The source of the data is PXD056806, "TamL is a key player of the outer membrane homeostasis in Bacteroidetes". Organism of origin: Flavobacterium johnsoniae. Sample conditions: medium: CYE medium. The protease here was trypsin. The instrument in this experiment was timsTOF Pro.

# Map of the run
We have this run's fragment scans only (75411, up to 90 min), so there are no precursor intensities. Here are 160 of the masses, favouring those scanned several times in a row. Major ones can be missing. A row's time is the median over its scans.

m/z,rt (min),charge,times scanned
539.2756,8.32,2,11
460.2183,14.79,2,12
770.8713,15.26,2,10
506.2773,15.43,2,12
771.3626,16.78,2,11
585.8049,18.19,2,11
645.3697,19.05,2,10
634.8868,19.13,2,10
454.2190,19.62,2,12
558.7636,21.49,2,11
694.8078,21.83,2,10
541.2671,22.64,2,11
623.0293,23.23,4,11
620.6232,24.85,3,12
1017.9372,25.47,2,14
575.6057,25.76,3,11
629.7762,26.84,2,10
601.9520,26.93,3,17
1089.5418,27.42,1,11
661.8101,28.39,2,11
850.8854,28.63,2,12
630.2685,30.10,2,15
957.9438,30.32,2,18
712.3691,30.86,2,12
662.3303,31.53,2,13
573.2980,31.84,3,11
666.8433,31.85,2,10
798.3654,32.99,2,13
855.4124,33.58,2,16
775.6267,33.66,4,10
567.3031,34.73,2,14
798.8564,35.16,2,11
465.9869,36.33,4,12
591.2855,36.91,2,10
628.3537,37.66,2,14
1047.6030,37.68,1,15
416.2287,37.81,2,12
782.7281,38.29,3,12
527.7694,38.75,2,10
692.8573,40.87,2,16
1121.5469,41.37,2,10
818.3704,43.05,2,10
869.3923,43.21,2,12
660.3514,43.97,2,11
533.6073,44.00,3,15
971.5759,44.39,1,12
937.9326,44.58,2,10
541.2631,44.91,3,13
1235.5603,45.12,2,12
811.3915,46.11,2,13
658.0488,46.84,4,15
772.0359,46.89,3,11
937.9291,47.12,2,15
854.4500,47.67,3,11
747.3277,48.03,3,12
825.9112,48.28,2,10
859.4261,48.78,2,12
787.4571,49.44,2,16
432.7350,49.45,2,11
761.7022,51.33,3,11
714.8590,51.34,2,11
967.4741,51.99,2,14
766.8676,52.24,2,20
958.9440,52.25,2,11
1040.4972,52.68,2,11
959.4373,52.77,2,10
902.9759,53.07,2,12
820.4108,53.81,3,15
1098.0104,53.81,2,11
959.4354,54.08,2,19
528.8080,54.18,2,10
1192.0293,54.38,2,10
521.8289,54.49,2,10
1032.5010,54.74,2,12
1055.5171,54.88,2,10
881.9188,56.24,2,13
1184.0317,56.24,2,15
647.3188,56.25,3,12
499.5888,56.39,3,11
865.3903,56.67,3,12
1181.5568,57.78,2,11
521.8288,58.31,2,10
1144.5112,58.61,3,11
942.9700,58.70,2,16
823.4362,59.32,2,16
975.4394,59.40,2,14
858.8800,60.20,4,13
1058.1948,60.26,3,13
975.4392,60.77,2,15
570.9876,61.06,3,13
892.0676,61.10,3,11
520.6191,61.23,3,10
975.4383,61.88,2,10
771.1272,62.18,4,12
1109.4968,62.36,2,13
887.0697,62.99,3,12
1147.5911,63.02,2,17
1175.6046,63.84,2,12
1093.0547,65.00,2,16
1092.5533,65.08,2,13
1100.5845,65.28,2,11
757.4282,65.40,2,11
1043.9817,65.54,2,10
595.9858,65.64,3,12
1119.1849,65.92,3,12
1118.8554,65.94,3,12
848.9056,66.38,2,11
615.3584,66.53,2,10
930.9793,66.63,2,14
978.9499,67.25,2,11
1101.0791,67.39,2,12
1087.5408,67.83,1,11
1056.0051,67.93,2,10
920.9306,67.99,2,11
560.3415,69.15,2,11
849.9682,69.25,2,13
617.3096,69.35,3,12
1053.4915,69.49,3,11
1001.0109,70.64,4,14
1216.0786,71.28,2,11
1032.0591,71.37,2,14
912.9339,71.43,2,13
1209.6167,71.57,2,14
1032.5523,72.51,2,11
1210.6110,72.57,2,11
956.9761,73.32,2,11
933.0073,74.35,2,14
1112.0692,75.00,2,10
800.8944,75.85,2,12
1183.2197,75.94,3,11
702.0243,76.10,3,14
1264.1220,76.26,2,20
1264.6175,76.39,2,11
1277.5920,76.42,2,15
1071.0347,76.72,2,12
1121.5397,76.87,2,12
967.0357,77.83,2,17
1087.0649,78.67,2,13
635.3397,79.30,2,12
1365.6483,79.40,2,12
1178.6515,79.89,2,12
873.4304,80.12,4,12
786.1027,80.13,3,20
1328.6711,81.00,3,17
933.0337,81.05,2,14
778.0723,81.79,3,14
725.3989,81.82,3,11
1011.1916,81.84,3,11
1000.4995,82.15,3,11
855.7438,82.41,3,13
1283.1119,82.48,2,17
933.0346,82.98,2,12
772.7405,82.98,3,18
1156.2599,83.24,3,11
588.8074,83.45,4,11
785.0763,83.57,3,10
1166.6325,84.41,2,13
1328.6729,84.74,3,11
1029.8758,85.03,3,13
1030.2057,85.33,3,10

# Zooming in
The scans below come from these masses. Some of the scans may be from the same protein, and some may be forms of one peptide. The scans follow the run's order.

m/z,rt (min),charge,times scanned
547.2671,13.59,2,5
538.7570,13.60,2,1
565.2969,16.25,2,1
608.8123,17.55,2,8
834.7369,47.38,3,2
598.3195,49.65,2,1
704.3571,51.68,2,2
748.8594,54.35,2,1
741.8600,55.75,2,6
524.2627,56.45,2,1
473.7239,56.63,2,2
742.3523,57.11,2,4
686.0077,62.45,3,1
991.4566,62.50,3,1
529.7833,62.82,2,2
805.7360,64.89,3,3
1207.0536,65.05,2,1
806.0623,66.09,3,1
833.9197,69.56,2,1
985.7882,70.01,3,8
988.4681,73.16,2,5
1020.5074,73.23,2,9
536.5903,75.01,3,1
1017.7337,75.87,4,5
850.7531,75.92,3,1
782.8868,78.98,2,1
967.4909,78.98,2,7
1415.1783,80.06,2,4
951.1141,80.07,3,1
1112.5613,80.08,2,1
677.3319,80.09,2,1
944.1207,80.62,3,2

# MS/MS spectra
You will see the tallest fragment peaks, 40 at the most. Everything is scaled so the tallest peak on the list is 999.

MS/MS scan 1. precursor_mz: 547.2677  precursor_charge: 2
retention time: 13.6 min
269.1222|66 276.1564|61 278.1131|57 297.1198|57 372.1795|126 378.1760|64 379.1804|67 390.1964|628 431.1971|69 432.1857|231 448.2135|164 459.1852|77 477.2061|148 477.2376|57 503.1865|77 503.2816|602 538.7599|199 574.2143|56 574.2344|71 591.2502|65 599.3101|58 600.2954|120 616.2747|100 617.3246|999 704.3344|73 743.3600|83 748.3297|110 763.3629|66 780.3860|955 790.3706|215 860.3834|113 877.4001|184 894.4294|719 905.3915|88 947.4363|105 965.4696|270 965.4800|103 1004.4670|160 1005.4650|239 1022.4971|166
Assigned peaks:
276.1564	y2
390.1964	y3
503.2816	y4
617.3246	y5
780.3860	y6
894.4294	y7
965.4696	y8
1022.4971	y9
477.2061	b5
591.2502	b6
704.3344	b7
599.3101	y5-H2O
600.2954	y5-NH3
763.3629	y6-NH3
877.4001	y7-NH3
1004.4670	y9-H2O
1005.4650	y9-NH3
297.1198	b4-NH3
538.7599	precursor-NH3++
278.1131	internal-NY
Sequences that fit:
  AGANYNINEK (99%)
Protein: SusC-like TonB-dependent receptor (Fjoh_0736, A5FLZ8)

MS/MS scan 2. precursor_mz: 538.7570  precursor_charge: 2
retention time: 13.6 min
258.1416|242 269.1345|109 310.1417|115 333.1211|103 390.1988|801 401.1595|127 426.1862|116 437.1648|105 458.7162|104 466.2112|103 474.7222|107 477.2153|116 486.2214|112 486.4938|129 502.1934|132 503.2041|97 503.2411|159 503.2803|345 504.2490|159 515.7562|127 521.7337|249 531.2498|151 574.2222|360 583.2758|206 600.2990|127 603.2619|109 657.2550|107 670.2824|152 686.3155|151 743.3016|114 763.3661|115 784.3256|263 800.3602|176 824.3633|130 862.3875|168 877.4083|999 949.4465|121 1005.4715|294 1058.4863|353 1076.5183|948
Relative to scan 1, this peptide measures about 17.02 Da lighter. Recurring here: scan 1's b5, y3 and y4. Shifted by that mass: scan 1's b6 to 574.2222, y5 to 600.2990, y6 to 763.3661, y7 to 877.4083, y9 to 1005.4715.
Assigned peaks:
390.1988	y3
503.2803	y4
600.2990	y5
763.3661	y6
877.4083	y7
474.7222	y8++
1005.4715	y9
503.2411	y9++
477.2153	b5
574.2222	b6
258.1416	y2-H2O
583.2758	y5-NH3
466.2112	y8-NH3++
670.2824	b7-NH3
784.3256	b8-NH3
Sequences that fit:
  AGANYN[Ammonia-loss]INEK (90%)
Protein: SusC-like TonB-dependent receptor (Fjoh_0736, A5FLZ8)

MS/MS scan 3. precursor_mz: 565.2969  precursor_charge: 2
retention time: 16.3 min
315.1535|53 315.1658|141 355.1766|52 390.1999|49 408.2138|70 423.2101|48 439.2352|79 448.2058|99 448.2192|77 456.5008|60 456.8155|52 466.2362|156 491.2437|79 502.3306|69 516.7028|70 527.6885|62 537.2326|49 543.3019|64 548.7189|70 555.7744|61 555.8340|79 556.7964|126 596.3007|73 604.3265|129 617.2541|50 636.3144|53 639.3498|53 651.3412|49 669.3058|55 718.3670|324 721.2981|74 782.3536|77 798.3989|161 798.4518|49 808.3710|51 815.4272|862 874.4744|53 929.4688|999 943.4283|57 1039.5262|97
Assigned peaks:
390.1999	y3
491.2437	y4
604.3265	y5
718.3670	y6
815.4272	y7
408.2138	y7++
929.4688	y8
315.1658	b3
639.3498	b6
798.3989	y7-NH3
Sequences that fit:
  TVNPNLTNEK (99%)
Protein: SusC-like TonB-dependent receptor (Fjoh_0736, A5FLZ8)

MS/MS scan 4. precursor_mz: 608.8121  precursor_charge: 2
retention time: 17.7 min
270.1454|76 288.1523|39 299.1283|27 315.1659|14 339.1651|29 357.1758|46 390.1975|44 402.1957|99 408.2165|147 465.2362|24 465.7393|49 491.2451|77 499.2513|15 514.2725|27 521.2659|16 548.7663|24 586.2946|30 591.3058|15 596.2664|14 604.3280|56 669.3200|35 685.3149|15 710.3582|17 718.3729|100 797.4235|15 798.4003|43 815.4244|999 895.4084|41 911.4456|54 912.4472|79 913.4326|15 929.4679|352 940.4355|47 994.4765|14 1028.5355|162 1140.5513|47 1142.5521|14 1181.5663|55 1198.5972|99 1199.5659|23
Relative to scan 3, the neutral mass is about 87.03 Da heavier. The peaks in common include that scan's y3, y4, y5, y6, y7, y7++ and y8. Moved by the same mass: scan 3's b3 to 402.1957 (b4 here).
Assigned peaks:
390.1975	y3
491.2451	y4
604.3280	y5
718.3729	y6
815.4244	y7
408.2165	y7++
929.4679	y8
465.2362	y8++
1028.5355	y9
288.1523	b3
402.1957	b4
499.2513	b5
798.4003	y7-NH3
912.4472	y8-NH3
270.1454	b3-H2O
596.2664	b6-NH3
315.1659	internal-TVN
669.3200	internal-PNLTNE
Sequences that fit:
  STVNPNLTNEK (99%)
Protein: SusC-like TonB-dependent receptor (Fjoh_0736, A5FLZ8)

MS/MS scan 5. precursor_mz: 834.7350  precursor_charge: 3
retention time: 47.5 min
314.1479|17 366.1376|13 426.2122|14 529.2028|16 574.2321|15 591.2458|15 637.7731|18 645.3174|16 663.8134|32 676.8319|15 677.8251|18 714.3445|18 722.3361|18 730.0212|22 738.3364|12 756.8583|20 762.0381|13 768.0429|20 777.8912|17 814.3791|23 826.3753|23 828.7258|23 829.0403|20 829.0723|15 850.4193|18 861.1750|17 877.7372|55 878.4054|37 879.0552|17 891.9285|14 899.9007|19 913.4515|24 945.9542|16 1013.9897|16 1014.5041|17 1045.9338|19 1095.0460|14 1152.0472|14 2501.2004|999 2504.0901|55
Assigned peaks:
814.3791	y7
913.4515	y8
645.3174	y11++
777.8912	y13++
314.1479	b4
591.2458	b6
663.8134	b12++
574.2321	b6-NH3
828.7258	precursor-NH3+++
2501.2004	precursor
Sequences that fit:
  AGANYNINEKHNVYVNAGFYSR isolated at M+1 (70%)
  AGANYNIN[Deamidated]EKHNVYVNAGFYSR (10%)
The 1 Da shift has two readings: isotope or deamidation.
Protein: SusC-like TonB-dependent receptor (Fjoh_0736, A5FLZ8), if the peptide is right

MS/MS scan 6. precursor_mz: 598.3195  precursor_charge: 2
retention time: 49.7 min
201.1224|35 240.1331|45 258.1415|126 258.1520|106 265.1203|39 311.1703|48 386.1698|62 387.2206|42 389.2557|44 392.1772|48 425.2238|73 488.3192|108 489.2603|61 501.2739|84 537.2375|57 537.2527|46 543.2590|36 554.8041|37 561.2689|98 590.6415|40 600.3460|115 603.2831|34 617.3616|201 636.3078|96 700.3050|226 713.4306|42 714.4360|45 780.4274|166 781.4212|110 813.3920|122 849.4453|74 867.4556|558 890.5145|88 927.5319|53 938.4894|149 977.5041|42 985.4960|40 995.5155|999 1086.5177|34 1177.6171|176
Assigned peaks:
389.2557	y3
488.3192	y4
617.3616	y5
780.4274	y6
867.4556	y7
938.4894	y8
995.5155	y9
554.8041	y10++
201.1224	b2
258.1415	b3
258.1520	y2-H2O
849.4453	y7-H2O
425.2238	y7-H2O++
977.5041	y9-H2O
489.2603	y9-H2O++
240.1331	b3-H2O
311.1703	b4-H2O
561.2689	b6-H2O
Sequences that fit:
  SLGASYEVLTR (99%)
Protein: SusC-like TonB-dependent receptor (Fjoh_0736, A5FLZ8)

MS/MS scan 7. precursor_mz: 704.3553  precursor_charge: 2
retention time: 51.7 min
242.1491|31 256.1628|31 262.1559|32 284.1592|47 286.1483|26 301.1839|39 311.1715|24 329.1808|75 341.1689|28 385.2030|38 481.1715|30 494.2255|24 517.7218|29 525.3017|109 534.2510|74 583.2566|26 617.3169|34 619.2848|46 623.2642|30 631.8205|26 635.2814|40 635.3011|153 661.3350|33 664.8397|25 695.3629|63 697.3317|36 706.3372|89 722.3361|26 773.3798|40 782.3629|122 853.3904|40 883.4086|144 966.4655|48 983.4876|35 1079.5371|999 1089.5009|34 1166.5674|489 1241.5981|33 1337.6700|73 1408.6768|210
Assigned peaks:
534.2510	y5
635.3011	y6
782.3629	y7
883.4086	y8
1079.5371	y10
1166.5674	y11
242.1491	b3
329.1808	b4
525.3017	b6
631.8205	y12-NH3++
311.1715	b4-H2O
301.1839	a4
284.1592	internal-SPV
Sequences that fit:
  AGLSPVTFTSADNK (90%)
Protein: SusC-like TonB-dependent receptor (Fjoh_0736, A5FLZ8)

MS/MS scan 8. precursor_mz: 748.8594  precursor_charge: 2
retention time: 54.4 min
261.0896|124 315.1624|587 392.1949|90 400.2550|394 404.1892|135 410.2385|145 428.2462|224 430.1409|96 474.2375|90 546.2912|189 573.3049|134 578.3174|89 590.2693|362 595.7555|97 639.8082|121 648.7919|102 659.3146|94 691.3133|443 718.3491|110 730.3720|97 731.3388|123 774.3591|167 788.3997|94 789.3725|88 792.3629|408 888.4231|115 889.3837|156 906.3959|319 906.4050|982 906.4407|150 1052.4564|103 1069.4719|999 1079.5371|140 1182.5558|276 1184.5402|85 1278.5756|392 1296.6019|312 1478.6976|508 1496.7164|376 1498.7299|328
Assigned peaks:
404.1892	y3
590.2693	y4
691.3133	y5
792.3629	y6
906.4050	y7
1069.4719	y8
1182.5558	y9
1296.6019	y10
648.7919	y10++
315.1624	b3
428.2462	b4
774.3591	y6-H2O
889.3837	y7-NH3
1052.4564	y8-NH3
1278.5756	y10-H2O
639.8082	y10-H2O++
410.2385	b4-H2O
573.3049	b5-H2O
788.3997	b7-H2O
789.3725	b7-NH3
400.2550	a4
1496.7164	precursor
Sequences that fit:
  TVNLYNTTWNDR (99%)
Protein: SusC-like TonB-dependent receptor (Fjoh_0736, A5FLZ8)

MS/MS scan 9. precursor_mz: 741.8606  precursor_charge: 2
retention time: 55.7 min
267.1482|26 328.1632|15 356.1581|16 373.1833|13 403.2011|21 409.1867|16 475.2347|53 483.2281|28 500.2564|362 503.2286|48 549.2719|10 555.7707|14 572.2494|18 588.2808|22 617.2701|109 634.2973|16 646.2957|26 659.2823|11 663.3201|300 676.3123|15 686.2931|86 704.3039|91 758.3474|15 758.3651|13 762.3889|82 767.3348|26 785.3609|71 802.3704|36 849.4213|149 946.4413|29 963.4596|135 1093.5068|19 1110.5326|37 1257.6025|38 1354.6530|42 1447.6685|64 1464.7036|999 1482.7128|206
Assigned peaks:
403.2011	y3
500.2564	y4
663.3201	y5
762.3889	y6
849.4213	y7
963.4596	y8
1110.5326	y9
555.7707	y9++
1257.6025	y10
1354.6530	y11
373.1833	b3
634.2973	b5
483.2281	y4-NH3
646.2957	y5-NH3
946.4413	y8-NH3
1093.5068	y9-NH3
356.1581	b3-NH3
503.2286	b4-NH3
617.2701	b5-NH3
704.3039	b6-NH3
1482.7128	precursor
409.1867	internal-FFN
Sequences that fit:
  QPFFNSVYPNNR (99%)
Protein: SusC-like TonB-dependent receptor (Fjoh_0736, A5FLZ8)

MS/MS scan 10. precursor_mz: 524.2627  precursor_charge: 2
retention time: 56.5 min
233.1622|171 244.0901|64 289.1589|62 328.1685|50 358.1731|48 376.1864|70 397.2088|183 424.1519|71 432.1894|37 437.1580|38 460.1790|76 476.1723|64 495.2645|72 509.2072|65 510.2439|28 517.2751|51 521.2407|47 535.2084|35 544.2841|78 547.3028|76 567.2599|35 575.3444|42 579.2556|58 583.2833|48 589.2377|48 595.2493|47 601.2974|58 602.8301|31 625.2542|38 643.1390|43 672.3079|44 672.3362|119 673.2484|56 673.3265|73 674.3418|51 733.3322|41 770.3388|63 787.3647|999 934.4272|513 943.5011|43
Assigned peaks:
397.2088	y3
544.2841	y4
601.2974	y5
672.3362	y6
787.3647	y7
934.4272	y8
376.1864	b3
583.2833	y5-H2O
770.3388	y7-NH3
358.1731	b3-H2O
233.1622	a2
Sequences that fit:
  LFDAGFSYK (99%)
Protein: SusC-like TonB-dependent receptor (Fjoh_0736, A5FLZ8)

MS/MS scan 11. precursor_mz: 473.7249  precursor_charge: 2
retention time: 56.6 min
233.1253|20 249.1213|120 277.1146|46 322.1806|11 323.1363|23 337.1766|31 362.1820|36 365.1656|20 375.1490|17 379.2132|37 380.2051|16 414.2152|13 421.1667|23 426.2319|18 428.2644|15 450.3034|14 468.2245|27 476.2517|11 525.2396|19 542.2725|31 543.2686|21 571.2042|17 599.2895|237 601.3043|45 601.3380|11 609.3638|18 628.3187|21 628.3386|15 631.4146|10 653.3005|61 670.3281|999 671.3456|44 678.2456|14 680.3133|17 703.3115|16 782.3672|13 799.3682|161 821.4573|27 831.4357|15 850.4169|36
Assigned peaks:
322.1806	y2
379.2132	y3
542.2725	y4
599.2895	y5
670.3281	y6
799.3682	y7
277.1146	b2
362.1820	y3-NH3
525.2396	y4-NH3
653.3005	y6-NH3
249.1213	a2
421.1667	internal-EAGY
Sequences that fit:
  FEAGYGFR (99%)
Protein: SusC-like TonB-dependent receptor (Fjoh_0736, A5FLZ8)

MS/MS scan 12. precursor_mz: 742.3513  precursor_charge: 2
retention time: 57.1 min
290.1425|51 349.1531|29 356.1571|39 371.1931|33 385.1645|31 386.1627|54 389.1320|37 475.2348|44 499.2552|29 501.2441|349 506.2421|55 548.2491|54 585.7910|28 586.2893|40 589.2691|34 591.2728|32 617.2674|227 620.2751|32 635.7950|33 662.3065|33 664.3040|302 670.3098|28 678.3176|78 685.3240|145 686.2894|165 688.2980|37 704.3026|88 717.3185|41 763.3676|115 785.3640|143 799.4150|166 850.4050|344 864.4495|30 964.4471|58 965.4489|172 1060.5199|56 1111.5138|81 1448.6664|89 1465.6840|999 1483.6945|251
Relative to scan 9, the neutral mass is about 0.98 Da heavier. Moved by the same mass: that scan's y4 to 501.2441, y5 to 664.3040, y6 to 763.3676, y7 to 850.4050, y8 to 964.4471.
Assigned peaks:
290.1425	y2
501.2441	y4
664.3040	y5
763.3676	y6
850.4050	y7
964.4471	y8
1111.5138	y9
678.3176	y11++
356.1571	b3-NH3
617.2674	b5-NH3
704.3026	b6-NH3
965.4489	b8-H2O
1483.6945	precursor
506.2421	internal-PFFN
Sequences that fit:
  QPFFNSVYPNN[Deamidated]R (85%)
  QPFFNSVYPN[Deamidated]NR (15%)
These differ only in where the modification sits.
Protein: SusC-like TonB-dependent receptor (Fjoh_0736, A5FLZ8)

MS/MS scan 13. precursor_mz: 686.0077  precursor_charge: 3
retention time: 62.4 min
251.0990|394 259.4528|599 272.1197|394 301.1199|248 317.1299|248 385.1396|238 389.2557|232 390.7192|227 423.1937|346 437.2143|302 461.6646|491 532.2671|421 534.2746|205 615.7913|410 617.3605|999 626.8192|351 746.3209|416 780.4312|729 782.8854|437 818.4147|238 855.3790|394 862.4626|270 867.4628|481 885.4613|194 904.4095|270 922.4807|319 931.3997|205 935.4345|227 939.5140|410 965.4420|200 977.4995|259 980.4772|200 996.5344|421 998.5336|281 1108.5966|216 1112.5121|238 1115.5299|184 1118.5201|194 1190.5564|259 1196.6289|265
Relative to scan 6, this peptide measures about 860.38 Da heavier. The peaks in common include scan 6's y3, y5, y6 and y7. Moved by the same mass: that scan's b3 to 1118.5201 (b12 here).
Assigned peaks:
389.2557	y3
617.3605	y5
780.4312	y6
390.7192	y6++
867.4628	y7
1108.5966	y10
272.1197	b3
1118.5201	b12
977.4995	y9-H2O
931.3997	b10-NH3
Sequences that fit:
  VGDAAQM[Oxidation]TASLGASYEVLTR (90%)
Protein: SusC-like TonB-dependent receptor (Fjoh_0736, A5FLZ8)

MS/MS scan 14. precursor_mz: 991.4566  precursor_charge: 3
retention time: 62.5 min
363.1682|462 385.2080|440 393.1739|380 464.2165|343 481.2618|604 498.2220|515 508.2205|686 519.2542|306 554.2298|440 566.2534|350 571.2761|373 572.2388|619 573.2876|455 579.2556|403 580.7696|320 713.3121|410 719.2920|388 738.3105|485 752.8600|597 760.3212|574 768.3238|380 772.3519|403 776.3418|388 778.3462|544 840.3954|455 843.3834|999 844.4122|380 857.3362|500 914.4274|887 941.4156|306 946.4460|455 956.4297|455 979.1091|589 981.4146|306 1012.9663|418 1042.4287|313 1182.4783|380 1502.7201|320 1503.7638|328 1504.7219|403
Assigned peaks:
572.2388	y4
772.3519	y6
843.3834	y7
914.4274	y8
1502.7201	y14
778.3462	b8
941.4156	b9
554.2298	y4-H2O
580.7696	y10-H2O++
760.3212	b8-H2O
363.1682	internal-YQA
393.1739	internal-AGYT
Sequences that fit:
  GNASVN[Deamidated]AYYQADNTPVAGYTAATVYM[Oxidation]DK (30%)
  GN[Deamidated]ASVNAYYQADNTPVAGYTAATVYM[Oxidation]DK (30%)
  GNASVNAYYQADNTPVAGYTAATVYM[Oxidation]DK isolated at M+1 (25%)
Protein: SusC-like TonB-dependent receptor (Fjoh_0736, A5FLZ8)

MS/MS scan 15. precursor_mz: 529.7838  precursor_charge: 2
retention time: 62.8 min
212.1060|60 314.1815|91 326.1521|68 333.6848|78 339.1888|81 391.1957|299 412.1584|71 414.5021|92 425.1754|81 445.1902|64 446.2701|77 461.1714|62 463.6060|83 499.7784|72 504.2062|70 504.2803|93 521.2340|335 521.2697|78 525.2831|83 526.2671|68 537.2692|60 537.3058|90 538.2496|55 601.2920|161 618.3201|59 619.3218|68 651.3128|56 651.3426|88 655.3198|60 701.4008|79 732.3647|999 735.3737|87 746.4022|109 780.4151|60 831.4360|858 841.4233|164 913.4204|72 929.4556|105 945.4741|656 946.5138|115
Assigned peaks:
391.1957	y3
504.2803	y4
618.3201	y5
732.3647	y6
831.4360	y7
945.4741	y8
601.2920	y5-NH3
651.3426	b6-NH3
521.2697	precursor-NH3++
Sequences that fit:
  LNVNNLFD[Dehydrated]K (90%)
Protein: SusC-like TonB-dependent receptor (Fjoh_0736, A5FLZ8)

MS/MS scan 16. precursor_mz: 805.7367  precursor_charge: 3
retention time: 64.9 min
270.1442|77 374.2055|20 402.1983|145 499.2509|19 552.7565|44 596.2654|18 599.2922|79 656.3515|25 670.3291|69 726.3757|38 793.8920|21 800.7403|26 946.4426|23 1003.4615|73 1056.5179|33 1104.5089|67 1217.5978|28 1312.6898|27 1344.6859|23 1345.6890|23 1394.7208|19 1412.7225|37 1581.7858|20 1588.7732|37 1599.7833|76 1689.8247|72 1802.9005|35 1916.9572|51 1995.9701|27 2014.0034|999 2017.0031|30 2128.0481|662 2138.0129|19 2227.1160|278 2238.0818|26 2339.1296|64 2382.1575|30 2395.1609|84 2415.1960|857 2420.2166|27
Relative to scan 4, the neutral mass is about 1198.58 Da heavier. Recurring here: that scan's b4 and b5. Shifted by that mass: scan 4's y3 to 1588.7732 (y14 here), y4 to 1689.8247 (y15 here), y5 to 1802.9005 (y16 here), y6 to 1916.9572 (y17 here), y7 to 2014.0034 (y18 here).
Assigned peaks:
599.2922	y5
670.3291	y6
946.4426	y8
1003.4615	y9
1104.5089	y10
552.7565	y10++
1217.5978	y11
1345.6890	y12
1588.7732	y14
1689.8247	y15
1802.9005	y16
1916.9572	y17
2014.0034	y18
2128.0481	y19
2227.1160	y20
402.1983	b4
499.2509	b5
726.3757	b7
656.3515	b12++
1412.7225	b13
270.1442	b3-H2O
596.2654	b6-NH3
1394.7208	b13-H2O
374.2055	a4
2415.1960	precursor
Sequences that fit:
  STVNPNLTNEKITGFEAGYGFR (99%)
Protein: SusC-like TonB-dependent receptor (Fjoh_0736, A5FLZ8)

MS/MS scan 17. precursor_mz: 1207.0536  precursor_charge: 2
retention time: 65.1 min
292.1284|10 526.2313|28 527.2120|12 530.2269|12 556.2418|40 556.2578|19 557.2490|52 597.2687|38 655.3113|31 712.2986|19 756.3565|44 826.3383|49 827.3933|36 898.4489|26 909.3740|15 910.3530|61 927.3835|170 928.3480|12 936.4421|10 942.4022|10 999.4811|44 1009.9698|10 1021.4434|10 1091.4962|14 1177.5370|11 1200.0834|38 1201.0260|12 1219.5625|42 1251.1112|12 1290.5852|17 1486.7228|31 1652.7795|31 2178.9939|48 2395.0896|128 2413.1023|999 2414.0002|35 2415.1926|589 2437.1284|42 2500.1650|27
Assigned peaks:
556.2418	y4
655.3113	y5
756.3565	y6
827.3933	y7
898.4489	y8
999.4811	y9
1219.5625	y11
1290.5852	y12
1486.7228	y14
2178.9939	y20
526.2313	b4
597.2687	b5
712.2986	b6
826.3383	b7
927.3835	b8
909.3740	b8-H2O
910.3530	b8-NH3
1177.5370	b11-NH3
2413.1023	precursor
292.1284	internal-AGY
Sequences that fit:
  AYYQADNTPVAGYTAATVYMDK (99%)
Protein: SusC-like TonB-dependent receptor (Fjoh_0736, A5FLZ8)

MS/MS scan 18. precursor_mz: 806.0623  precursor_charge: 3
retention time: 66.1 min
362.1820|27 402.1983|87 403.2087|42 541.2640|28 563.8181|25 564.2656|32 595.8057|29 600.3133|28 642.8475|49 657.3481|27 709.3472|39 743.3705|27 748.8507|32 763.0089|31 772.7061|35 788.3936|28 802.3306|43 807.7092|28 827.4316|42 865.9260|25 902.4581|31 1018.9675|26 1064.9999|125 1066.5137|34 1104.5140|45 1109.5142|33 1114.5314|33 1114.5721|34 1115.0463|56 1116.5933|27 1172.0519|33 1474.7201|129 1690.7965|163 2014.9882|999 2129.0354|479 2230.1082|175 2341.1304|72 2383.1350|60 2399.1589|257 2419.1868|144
Compared with scan 16, this peptide measures about 0.98 Da heavier. Recurring here: that scan's b4 and y10. Moved by the same mass: that scan's y15 to 1690.7965, y18 to 2014.9882, y19 to 2129.0354.
Assigned peaks:
1104.5140	y10
1474.7201	y13
1690.7965	y15
902.4581	y16++
2014.9882	y18
2129.0354	y19
1064.9999	y19++
1114.5721	y20++
743.3705	y20+++
402.1983	b4
827.4316	b8
362.1820	y3-NH3
709.3472	b7-NH3
541.2640	internal-PNLTN[Deamidated]
Sequences that fit:
  STVNPNLTN[Deamidated]EKITGFEAGYGFR (75%)
Protein: SusC-like TonB-dependent receptor (Fjoh_0736, A5FLZ8), if the peptide is right

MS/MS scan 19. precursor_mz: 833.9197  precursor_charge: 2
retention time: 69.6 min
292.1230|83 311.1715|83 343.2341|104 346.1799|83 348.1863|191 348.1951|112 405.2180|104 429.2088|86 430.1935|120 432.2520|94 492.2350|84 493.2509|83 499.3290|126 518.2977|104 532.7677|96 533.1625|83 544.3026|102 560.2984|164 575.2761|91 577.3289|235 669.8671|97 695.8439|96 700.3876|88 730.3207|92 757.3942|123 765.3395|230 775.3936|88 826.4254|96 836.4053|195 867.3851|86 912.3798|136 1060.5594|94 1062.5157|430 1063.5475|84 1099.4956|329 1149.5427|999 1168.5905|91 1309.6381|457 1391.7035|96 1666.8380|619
Assigned peaks:
430.1935	y4
765.3395	y7
1062.5157	y10
1149.5427	y11
575.2761	y11++
695.8439	y14++
348.1951	b3
405.2180	b4
518.2977	b5
1666.8380	precursor
Sequences that fit:
  LYAGLSPVTFTSADN[Ammonia-loss]K (35%)
Protein: SusC-like TonB-dependent receptor (Fjoh_0736, A5FLZ8), if the peptide is right

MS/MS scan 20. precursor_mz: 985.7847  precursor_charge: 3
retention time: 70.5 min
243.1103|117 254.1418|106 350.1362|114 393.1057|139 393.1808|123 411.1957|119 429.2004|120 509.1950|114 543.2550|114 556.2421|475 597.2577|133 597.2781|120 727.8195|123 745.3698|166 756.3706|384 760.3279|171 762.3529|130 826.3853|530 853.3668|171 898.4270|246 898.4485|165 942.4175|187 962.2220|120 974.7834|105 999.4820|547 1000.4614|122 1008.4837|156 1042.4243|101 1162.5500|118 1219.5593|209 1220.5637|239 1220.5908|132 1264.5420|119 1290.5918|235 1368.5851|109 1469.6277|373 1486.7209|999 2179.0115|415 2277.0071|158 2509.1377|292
Against scan 17, the neutral mass is about 542.24 Da heavier. Shared peaks include that scan's y4, y6, y9, y11, y12, y14 and y20. Shifted by that mass: scan 17's b7 to 1368.5851 (b13 here), b8 to 1469.6277 (b14 here).
Assigned peaks:
393.1808	y3
556.2421	y4
756.3706	y6
898.4270	y8
999.4820	y9
1162.5500	y10
1219.5593	y11
1290.5918	y12
1486.7209	y14
1008.4837	y19++
2179.0115	y20
243.1103	b3
543.2550	b6
1368.5851	b13
1469.6277	b14
2509.1377	y23-H2O
411.1957	b5-H2O
597.2577	b7-NH3
760.3279	b8-NH3
1220.5637	y11 M+1
Sequences that fit:
  GNASVNAYYQADNTPVAGYTAATVYMDK (99%)
Protein: SusC-like TonB-dependent receptor (Fjoh_0736, A5FLZ8)

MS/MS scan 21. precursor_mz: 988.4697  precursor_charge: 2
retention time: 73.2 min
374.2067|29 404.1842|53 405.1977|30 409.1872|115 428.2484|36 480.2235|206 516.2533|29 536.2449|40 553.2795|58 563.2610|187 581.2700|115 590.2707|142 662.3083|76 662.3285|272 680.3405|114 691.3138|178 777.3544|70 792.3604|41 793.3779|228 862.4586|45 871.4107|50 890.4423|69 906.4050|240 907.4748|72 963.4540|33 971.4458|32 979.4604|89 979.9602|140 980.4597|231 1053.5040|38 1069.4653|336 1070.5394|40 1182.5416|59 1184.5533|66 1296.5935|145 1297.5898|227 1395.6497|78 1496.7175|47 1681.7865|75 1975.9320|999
Compared with scan 8, this peptide measures about 479.22 Da heavier. Recurring here: that scan's y3, y4, y5, y6, y7, y8, y9 and y10. Moved by the same mass: scan 8's b4 to 907.4748 (b8 here).
Assigned peaks:
404.1842	y3
590.2707	y4
691.3138	y5
792.3604	y6
906.4050	y7
1069.4653	y8
1182.5416	y9
1296.5935	y10
1395.6497	y11
1496.7175	y12
1681.7865	y14
409.1872	b3
480.2235	b4
581.2700	b5
680.3405	b6
907.4748	b8
1070.5394	b9
1184.5533	b10
563.2610	b5-H2O
662.3285	b6-H2O
777.3544	b7-NH3
890.4423	b8-NH3
1053.5040	b9-NH3
553.2795	a5
979.4604	precursor-H2O++
979.9602	precursor-NH3++
1975.9320	precursor
428.2484	internal-TVNL
980.4597	precursor-NH3++ M+1
1297.5898	y10 M+1
Sequences that fit:
  FFNATVNLYNTTWNDR (99%)
Protein: SusC-like TonB-dependent receptor (Fjoh_0736, A5FLZ8)

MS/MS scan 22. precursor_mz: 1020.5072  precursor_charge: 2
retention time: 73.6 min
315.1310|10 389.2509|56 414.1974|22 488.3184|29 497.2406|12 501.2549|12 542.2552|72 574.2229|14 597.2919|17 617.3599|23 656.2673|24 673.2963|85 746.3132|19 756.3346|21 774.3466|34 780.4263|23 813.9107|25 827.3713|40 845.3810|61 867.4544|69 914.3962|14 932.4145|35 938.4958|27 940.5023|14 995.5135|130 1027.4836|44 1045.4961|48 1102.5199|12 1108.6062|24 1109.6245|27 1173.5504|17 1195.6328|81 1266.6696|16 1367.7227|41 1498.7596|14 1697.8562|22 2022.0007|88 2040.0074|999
Against scan 13, the neutral mass is about 16.00 Da lighter. The peaks in common include that scan's y3, y5, y6, y7 and y10. Moved by the same mass: scan 13's b12 to 1102.5199.
Assigned peaks:
389.2509	y3
488.3184	y4
617.3599	y5
780.4263	y6
867.4544	y7
938.4958	y8
995.5135	y9
1108.6062	y10
1195.6328	y11
1266.6696	y12
1367.7227	y13
1498.7596	y14
813.9107	y15++
1697.8562	y16
414.1974	b5
542.2552	b6
673.2963	b7
774.3466	b8
845.3810	b9
932.4145	b10
1045.4961	b11
1102.5199	b12
1173.5504	b13
656.2673	b7-NH3
756.3346	b8-H2O
827.3713	b9-H2O
914.3962	b10-H2O
1027.4836	b11-H2O
2040.0074	precursor
315.1310	internal-GDAA
Sequences that fit:
  VGDAAQMTASLGASYEVLTR (99%)
Protein: SusC-like TonB-dependent receptor (Fjoh_0736, A5FLZ8)

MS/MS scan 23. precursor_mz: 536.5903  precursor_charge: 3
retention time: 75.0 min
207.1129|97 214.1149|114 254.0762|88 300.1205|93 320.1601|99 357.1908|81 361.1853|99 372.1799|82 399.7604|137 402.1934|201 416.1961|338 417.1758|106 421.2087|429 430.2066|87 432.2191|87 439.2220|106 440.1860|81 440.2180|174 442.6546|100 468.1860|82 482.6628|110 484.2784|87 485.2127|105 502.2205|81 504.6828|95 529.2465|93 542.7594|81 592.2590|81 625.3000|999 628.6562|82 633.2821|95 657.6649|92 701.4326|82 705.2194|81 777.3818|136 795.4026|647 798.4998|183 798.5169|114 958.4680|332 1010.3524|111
Assigned peaks:
439.2220	y3
625.3000	y4
795.4026	y6
958.4680	y7
214.1149	b2
416.1961	b4
421.2087	y3-H2O
361.1853	y5-NH3++
777.3818	y6-H2O
357.1908	internal-GIW
Sequences that fit:
  VNAMFSYGIWEYK (99%)
Protein: SusC-like TonB-dependent receptor (Fjoh_0736, A5FLZ8)

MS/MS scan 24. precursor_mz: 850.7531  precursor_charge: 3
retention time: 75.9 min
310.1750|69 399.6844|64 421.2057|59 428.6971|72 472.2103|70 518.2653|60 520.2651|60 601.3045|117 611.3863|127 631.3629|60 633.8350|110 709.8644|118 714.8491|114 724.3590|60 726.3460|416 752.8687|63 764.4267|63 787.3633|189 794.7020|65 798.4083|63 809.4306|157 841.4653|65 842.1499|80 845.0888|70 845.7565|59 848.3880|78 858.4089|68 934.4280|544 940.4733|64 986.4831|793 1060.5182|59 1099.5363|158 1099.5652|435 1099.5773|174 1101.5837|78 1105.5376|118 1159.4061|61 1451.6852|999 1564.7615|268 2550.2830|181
Compared with scan 10, this peptide measures about 1502.73 Da heavier. Recurring here: scan 10's y5, y7 and y8.
Assigned peaks:
310.1750	y2
601.3045	y5
787.3633	y7
934.4280	y8
1451.6852	y13
726.3460	y13++
1564.7615	y14
986.4831	b10
1099.5773	b11
421.2057	b9-NH3++
714.8491	b14-H2O++
845.0888	precursor-NH3+++
Sequences that fit:
  TSADNKGALQLPSYGLFDAGFSYK (90%)
Protein: SusC-like TonB-dependent receptor (Fjoh_0736, A5FLZ8)

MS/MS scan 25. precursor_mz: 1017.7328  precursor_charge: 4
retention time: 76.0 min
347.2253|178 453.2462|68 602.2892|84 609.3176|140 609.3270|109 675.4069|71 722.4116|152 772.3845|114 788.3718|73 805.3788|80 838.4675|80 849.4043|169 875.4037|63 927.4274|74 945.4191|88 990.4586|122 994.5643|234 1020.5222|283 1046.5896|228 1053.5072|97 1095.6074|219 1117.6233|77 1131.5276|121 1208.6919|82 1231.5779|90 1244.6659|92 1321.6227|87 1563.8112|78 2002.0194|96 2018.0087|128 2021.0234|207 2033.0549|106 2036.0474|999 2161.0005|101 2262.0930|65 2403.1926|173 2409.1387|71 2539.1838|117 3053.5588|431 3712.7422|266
Assigned peaks:
849.4043	y8
2161.0005	y20
2262.0930	y21
1131.5276	y21++
2409.1387	y22
3712.7422	y36
453.2462	b5
2403.1926	b25-NH3
2539.1838	b26-H2O
Sequences that fit:
  GNALPAGGGIAANTTYTEFTGLNEVHSGIEFEGSSNITDR (60%)
Protein: SusC-like TonB-dependent receptor (Fjoh_0736, A5FLZ8), if the peptide is right

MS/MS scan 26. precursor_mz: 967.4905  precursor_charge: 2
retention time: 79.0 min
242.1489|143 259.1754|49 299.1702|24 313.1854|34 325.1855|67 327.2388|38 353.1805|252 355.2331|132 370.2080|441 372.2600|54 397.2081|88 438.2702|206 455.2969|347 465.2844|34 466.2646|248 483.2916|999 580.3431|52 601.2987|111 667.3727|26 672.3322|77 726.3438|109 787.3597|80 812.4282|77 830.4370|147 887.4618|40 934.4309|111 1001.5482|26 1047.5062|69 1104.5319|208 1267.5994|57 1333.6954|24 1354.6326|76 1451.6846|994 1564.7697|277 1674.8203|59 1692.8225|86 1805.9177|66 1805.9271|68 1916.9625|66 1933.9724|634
Against scan 24, this peptide measures about 616.27 Da lighter. Shared peaks include scan 24's y5, y7, y8, y13, y13++ and y14. Moved by the same mass: scan 24's b10 to 370.2080 (b4 here).
Assigned peaks:
397.2081	y3
601.2987	y5
672.3322	y6
787.3597	y7
934.4309	y8
1047.5062	y9
1104.5319	y10
1267.5994	y11
1354.6326	y12
1451.6846	y13
726.3438	y13++
1564.7697	y14
1692.8225	y15
1805.9177	y16
242.1489	b3
370.2080	b4
483.2916	b5
580.3431	b6
667.3727	b7
830.4370	b8
887.4618	b9
1674.8203	y15-H2O
353.1805	b4-NH3
465.2844	b5-H2O
466.2646	b5-NH3
812.4282	b8-H2O
455.2969	a5
1933.9724	precursor
313.1854	internal-ALQ
355.2331	internal-LQL
Sequences that fit:
  GALQLPSYGLFDAGFSYK (99%)
Protein: SusC-like TonB-dependent receptor (Fjoh_0736, A5FLZ8)

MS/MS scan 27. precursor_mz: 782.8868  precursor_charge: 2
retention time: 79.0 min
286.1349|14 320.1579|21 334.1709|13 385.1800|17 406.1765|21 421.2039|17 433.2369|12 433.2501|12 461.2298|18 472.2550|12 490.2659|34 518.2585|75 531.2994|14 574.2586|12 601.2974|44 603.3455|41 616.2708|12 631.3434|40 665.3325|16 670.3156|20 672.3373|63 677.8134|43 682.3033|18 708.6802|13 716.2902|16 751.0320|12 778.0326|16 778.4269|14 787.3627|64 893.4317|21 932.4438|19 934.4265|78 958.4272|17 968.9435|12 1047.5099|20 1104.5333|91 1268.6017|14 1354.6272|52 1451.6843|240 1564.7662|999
Against scan 26, this peptide measures about 369.21 Da lighter. Recurring here: that scan's y5, y6, y7, y8, y9, y10, y12 and y13. Shifted by that mass: that scan's b9 to 518.2585 (b5 here).
Assigned peaks:
601.2974	y5
672.3373	y6
787.3627	y7
934.4265	y8
1047.5099	y9
1104.5333	y10
1354.6272	y12
677.8134	y12++
1451.6843	y13
518.2585	b5
631.3434	b6
893.4317	b8
385.1800	y7-H2O++
490.2659	a5
603.3455	a6
1564.7662	precursor
421.2039	internal-SYGL
665.3325	internal-PSYGLF
Sequences that fit:
  LPSYGLFDAGFSYK (99%)
Protein: SusC-like TonB-dependent receptor (Fjoh_0736, A5FLZ8)

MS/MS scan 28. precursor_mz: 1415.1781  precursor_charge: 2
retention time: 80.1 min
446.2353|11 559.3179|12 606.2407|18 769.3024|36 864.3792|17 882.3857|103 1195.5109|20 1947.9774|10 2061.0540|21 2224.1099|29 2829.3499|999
Assigned peaks:
446.2353	y5
559.3179	y6
1947.9774	y19
2061.0540	y20
2224.1099	y21
606.2407	b5
769.3024	b6
882.3857	b7
1195.5109	b10
864.3792	b7-H2O
2829.3499	precursor
Sequences that fit:
  EDDFVYLPTDPLASTSYENILGGNAK (60%)
Protein: SusC-like TonB-dependent receptor (Fjoh_0736, A5FLZ8), if the peptide is right

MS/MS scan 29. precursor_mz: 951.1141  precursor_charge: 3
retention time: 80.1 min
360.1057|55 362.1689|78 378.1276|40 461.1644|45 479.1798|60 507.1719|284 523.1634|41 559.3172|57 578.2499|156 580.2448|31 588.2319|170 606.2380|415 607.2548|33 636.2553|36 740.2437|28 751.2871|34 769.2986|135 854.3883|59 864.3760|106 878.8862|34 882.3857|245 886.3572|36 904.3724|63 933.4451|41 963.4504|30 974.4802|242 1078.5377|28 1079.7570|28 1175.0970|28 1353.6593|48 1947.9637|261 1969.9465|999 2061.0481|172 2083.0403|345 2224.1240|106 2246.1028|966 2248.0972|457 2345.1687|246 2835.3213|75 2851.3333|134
Assigned peaks:
559.3172	y6
1078.5377	y10
1353.6593	y13
1969.9465	y19
2083.0403	y20
2246.1028	y21
2345.1687	y22
360.1057	b3
507.1719	b4
606.2380	b5
769.2986	b6
882.3857	b7
588.2319	b5-H2O
751.2871	b6-H2O
864.3760	b7-H2O
479.1798	a4
854.3883	a7
2851.3333	precursor
362.1689	internal-DFV
378.1276	internal-DDF
Sequences that fit:
  EDDFVYLPTDPLASTSYENILGGNAK plus a sodium ion in place of a proton (+21.982 Da), site not determined (40%)
Protein: SusC-like TonB-dependent receptor (Fjoh_0736, A5FLZ8), if the peptide is right

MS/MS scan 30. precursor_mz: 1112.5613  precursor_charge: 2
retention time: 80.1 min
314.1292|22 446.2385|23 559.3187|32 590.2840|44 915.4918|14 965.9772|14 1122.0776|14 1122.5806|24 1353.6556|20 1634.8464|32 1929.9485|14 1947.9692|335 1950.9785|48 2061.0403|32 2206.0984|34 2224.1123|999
Assigned peaks:
446.2385	y5
559.3187	y6
915.4918	y9
1353.6556	y13
1634.8464	y16
1947.9692	y19
2061.0403	y20
590.2840	b5
1929.9485	y19-H2O
965.9772	y19-NH3++
2224.1123	precursor
Sequences that fit:
  YLPTDPLASTSYENILGGNAK (90%)
Protein: SusC-like TonB-dependent receptor (Fjoh_0736, A5FLZ8)

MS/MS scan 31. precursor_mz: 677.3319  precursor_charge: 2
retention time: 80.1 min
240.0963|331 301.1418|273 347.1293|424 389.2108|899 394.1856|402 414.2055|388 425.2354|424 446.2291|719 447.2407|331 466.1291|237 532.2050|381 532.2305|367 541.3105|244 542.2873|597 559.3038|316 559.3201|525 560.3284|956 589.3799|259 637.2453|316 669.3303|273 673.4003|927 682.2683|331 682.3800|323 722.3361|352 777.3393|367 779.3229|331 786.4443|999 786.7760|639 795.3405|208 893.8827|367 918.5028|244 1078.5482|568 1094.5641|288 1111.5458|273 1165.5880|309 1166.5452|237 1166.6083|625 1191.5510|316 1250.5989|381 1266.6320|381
Assigned peaks:
389.2108	y4
446.2291	y5
559.3201	y6
786.4443	y8
1078.5482	y10
1165.5880	y11
1266.6320	y12
682.2683	b6
795.3405	b7
542.2873	y6-NH3
777.3393	b7-H2O
Sequences that fit:
  STSYENILGGNAK (99%)
Protein: SusC-like TonB-dependent receptor (Fjoh_0736, A5FLZ8)

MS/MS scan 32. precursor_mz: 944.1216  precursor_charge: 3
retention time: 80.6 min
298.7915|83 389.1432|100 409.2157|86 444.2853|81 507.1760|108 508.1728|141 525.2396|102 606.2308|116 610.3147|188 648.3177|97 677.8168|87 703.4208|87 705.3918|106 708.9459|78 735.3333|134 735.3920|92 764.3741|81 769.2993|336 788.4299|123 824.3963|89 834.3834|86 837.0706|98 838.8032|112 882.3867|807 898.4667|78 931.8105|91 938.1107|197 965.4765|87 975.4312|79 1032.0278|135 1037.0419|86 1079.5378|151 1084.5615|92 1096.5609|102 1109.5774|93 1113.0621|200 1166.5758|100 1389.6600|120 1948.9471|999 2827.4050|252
Assigned peaks:
1079.5378	y10
1166.5758	y11
677.8168	y13++
1948.9471	y19
1113.0621	y21++
507.1760	b4
606.2308	b5
769.2993	b6
882.3867	b7
898.4667	y9-H2O
938.1107	precursor-H2O+++
Sequences that fit:
  EDDFVYLPTDPLASTSYEN[Deamidated]ILGGNAK (45%)
  EDDFVYLPTDPLASTSYENILGGN[Deamidated]AK (30%)
These differ only in where the modification sits.
Protein: SusC-like TonB-dependent receptor (Fjoh_0736, A5FLZ8), if the peptide is right

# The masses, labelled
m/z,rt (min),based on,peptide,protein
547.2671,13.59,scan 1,AGANYNINEK,SusC-like TonB-dependent receptor (A5FLZ8)
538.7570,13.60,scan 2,AGANYN[Ammonia-loss]INEK,SusC-like TonB-dependent receptor (A5FLZ8)
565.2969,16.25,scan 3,TVNPNLTNEK,SusC-like TonB-dependent receptor (A5FLZ8)
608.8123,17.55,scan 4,STVNPNLTNEK,SusC-like TonB-dependent receptor (A5FLZ8)
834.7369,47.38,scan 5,AGANYNINEKHNVYVNAGFYSR isolated at M+1 (uncertain),"SusC-like TonB-dependent receptor (A5FLZ8), if the peptide is right"
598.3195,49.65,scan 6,SLGASYEVLTR,SusC-like TonB-dependent receptor (A5FLZ8)
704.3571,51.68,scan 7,AGLSPVTFTSADNK,SusC-like TonB-dependent receptor (A5FLZ8)
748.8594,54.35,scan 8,TVNLYNTTWNDR,SusC-like TonB-dependent receptor (A5FLZ8)
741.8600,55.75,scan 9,QPFFNSVYPNNR,SusC-like TonB-dependent receptor (A5FLZ8)
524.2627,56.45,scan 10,LFDAGFSYK,SusC-like TonB-dependent receptor (A5FLZ8)
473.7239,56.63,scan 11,FEAGYGFR,SusC-like TonB-dependent receptor (A5FLZ8)
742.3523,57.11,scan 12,QPFFNSVYPNN[Deamidated]R (site uncertain),SusC-like TonB-dependent receptor (A5FLZ8)
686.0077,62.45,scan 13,VGDAAQM[Oxidation]TASLGASYEVLTR,SusC-like TonB-dependent receptor (A5FLZ8)
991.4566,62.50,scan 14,GNASVN[Deamidated]AYYQADNTPVAGYTAATVYM[Oxidation]DK (modification uncertain),SusC-like TonB-dependent receptor (A5FLZ8)
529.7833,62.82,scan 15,LNVNNLFD[Dehydrated]K,SusC-like TonB-dependent receptor (A5FLZ8)
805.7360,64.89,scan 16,STVNPNLTNEKITGFEAGYGFR,SusC-like TonB-dependent receptor (A5FLZ8)
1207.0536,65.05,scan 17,AYYQADNTPVAGYTAATVYMDK,SusC-like TonB-dependent receptor (A5FLZ8)
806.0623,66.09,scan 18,STVNPNLTN[Deamidated]EKITGFEAGYGFR (uncertain),"SusC-like TonB-dependent receptor (A5FLZ8), if the peptide is right"
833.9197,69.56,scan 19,LYAGLSPVTFTSADN[Ammonia-loss]K (only a guess),"SusC-like TonB-dependent receptor (A5FLZ8), if the peptide is right"
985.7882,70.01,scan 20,GNASVNAYYQADNTPVAGYTAATVYMDK,SusC-like TonB-dependent receptor (A5FLZ8)
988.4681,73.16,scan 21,FFNATVNLYNTTWNDR,SusC-like TonB-dependent receptor (A5FLZ8)
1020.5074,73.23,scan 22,VGDAAQMTASLGASYEVLTR,SusC-like TonB-dependent receptor (A5FLZ8)
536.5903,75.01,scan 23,VNAMFSYGIWEYK,SusC-like TonB-dependent receptor (A5FLZ8)
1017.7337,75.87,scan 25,GNALPAGGGIAANTTYTEFTGLNEVHSGIEFEGSSNITDR (uncertain),"SusC-like TonB-dependent receptor (A5FLZ8), if the peptide is right"
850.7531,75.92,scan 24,TSADNKGALQLPSYGLFDAGFSYK,SusC-like TonB-dependent receptor (A5FLZ8)
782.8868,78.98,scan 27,LPSYGLFDAGFSYK,SusC-like TonB-dependent receptor (A5FLZ8)
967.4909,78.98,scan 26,GALQLPSYGLFDAGFSYK,SusC-like TonB-dependent receptor (A5FLZ8)
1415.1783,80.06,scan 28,EDDFVYLPTDPLASTSYENILGGNAK (uncertain),"SusC-like TonB-dependent receptor (A5FLZ8), if the peptide is right"
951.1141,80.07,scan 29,EDDFVYLPTDPLASTSYENILGGNAK with a sodium ion in place of a proton (+21.982 Da); the site is not settled (only a guess),"SusC-like TonB-dependent receptor (A5FLZ8), if the peptide is right"
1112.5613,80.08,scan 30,YLPTDPLASTSYENILGGNAK,SusC-like TonB-dependent receptor (A5FLZ8)
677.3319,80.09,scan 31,STSYENILGGNAK,SusC-like TonB-dependent receptor (A5FLZ8)
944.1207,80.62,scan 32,EDDFVYLPTDPLASTSYEN[Deamidated]ILGGNAK (only a guess),"SusC-like TonB-dependent receptor (A5FLZ8), if the peptide is right"

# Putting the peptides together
- Scans 1, 2, 3, 4, 6, 7, 8, 9, 10, 11, 12, 13, 14, 15, 16, 17, 20, 21, 22, 23, 24, 26, 27, 30 and 31: 21 peptides of SusC-like TonB-dependent receptor (Fjoh_0736, A5FLZ8). These scans cover residues 613-643, 656-689, 692-707, 753-793, 796-815, 830-861 and 876-884 of its 942 residues. Scans 5, 18, 19, 25, 28, 29 and 32 may belong here too.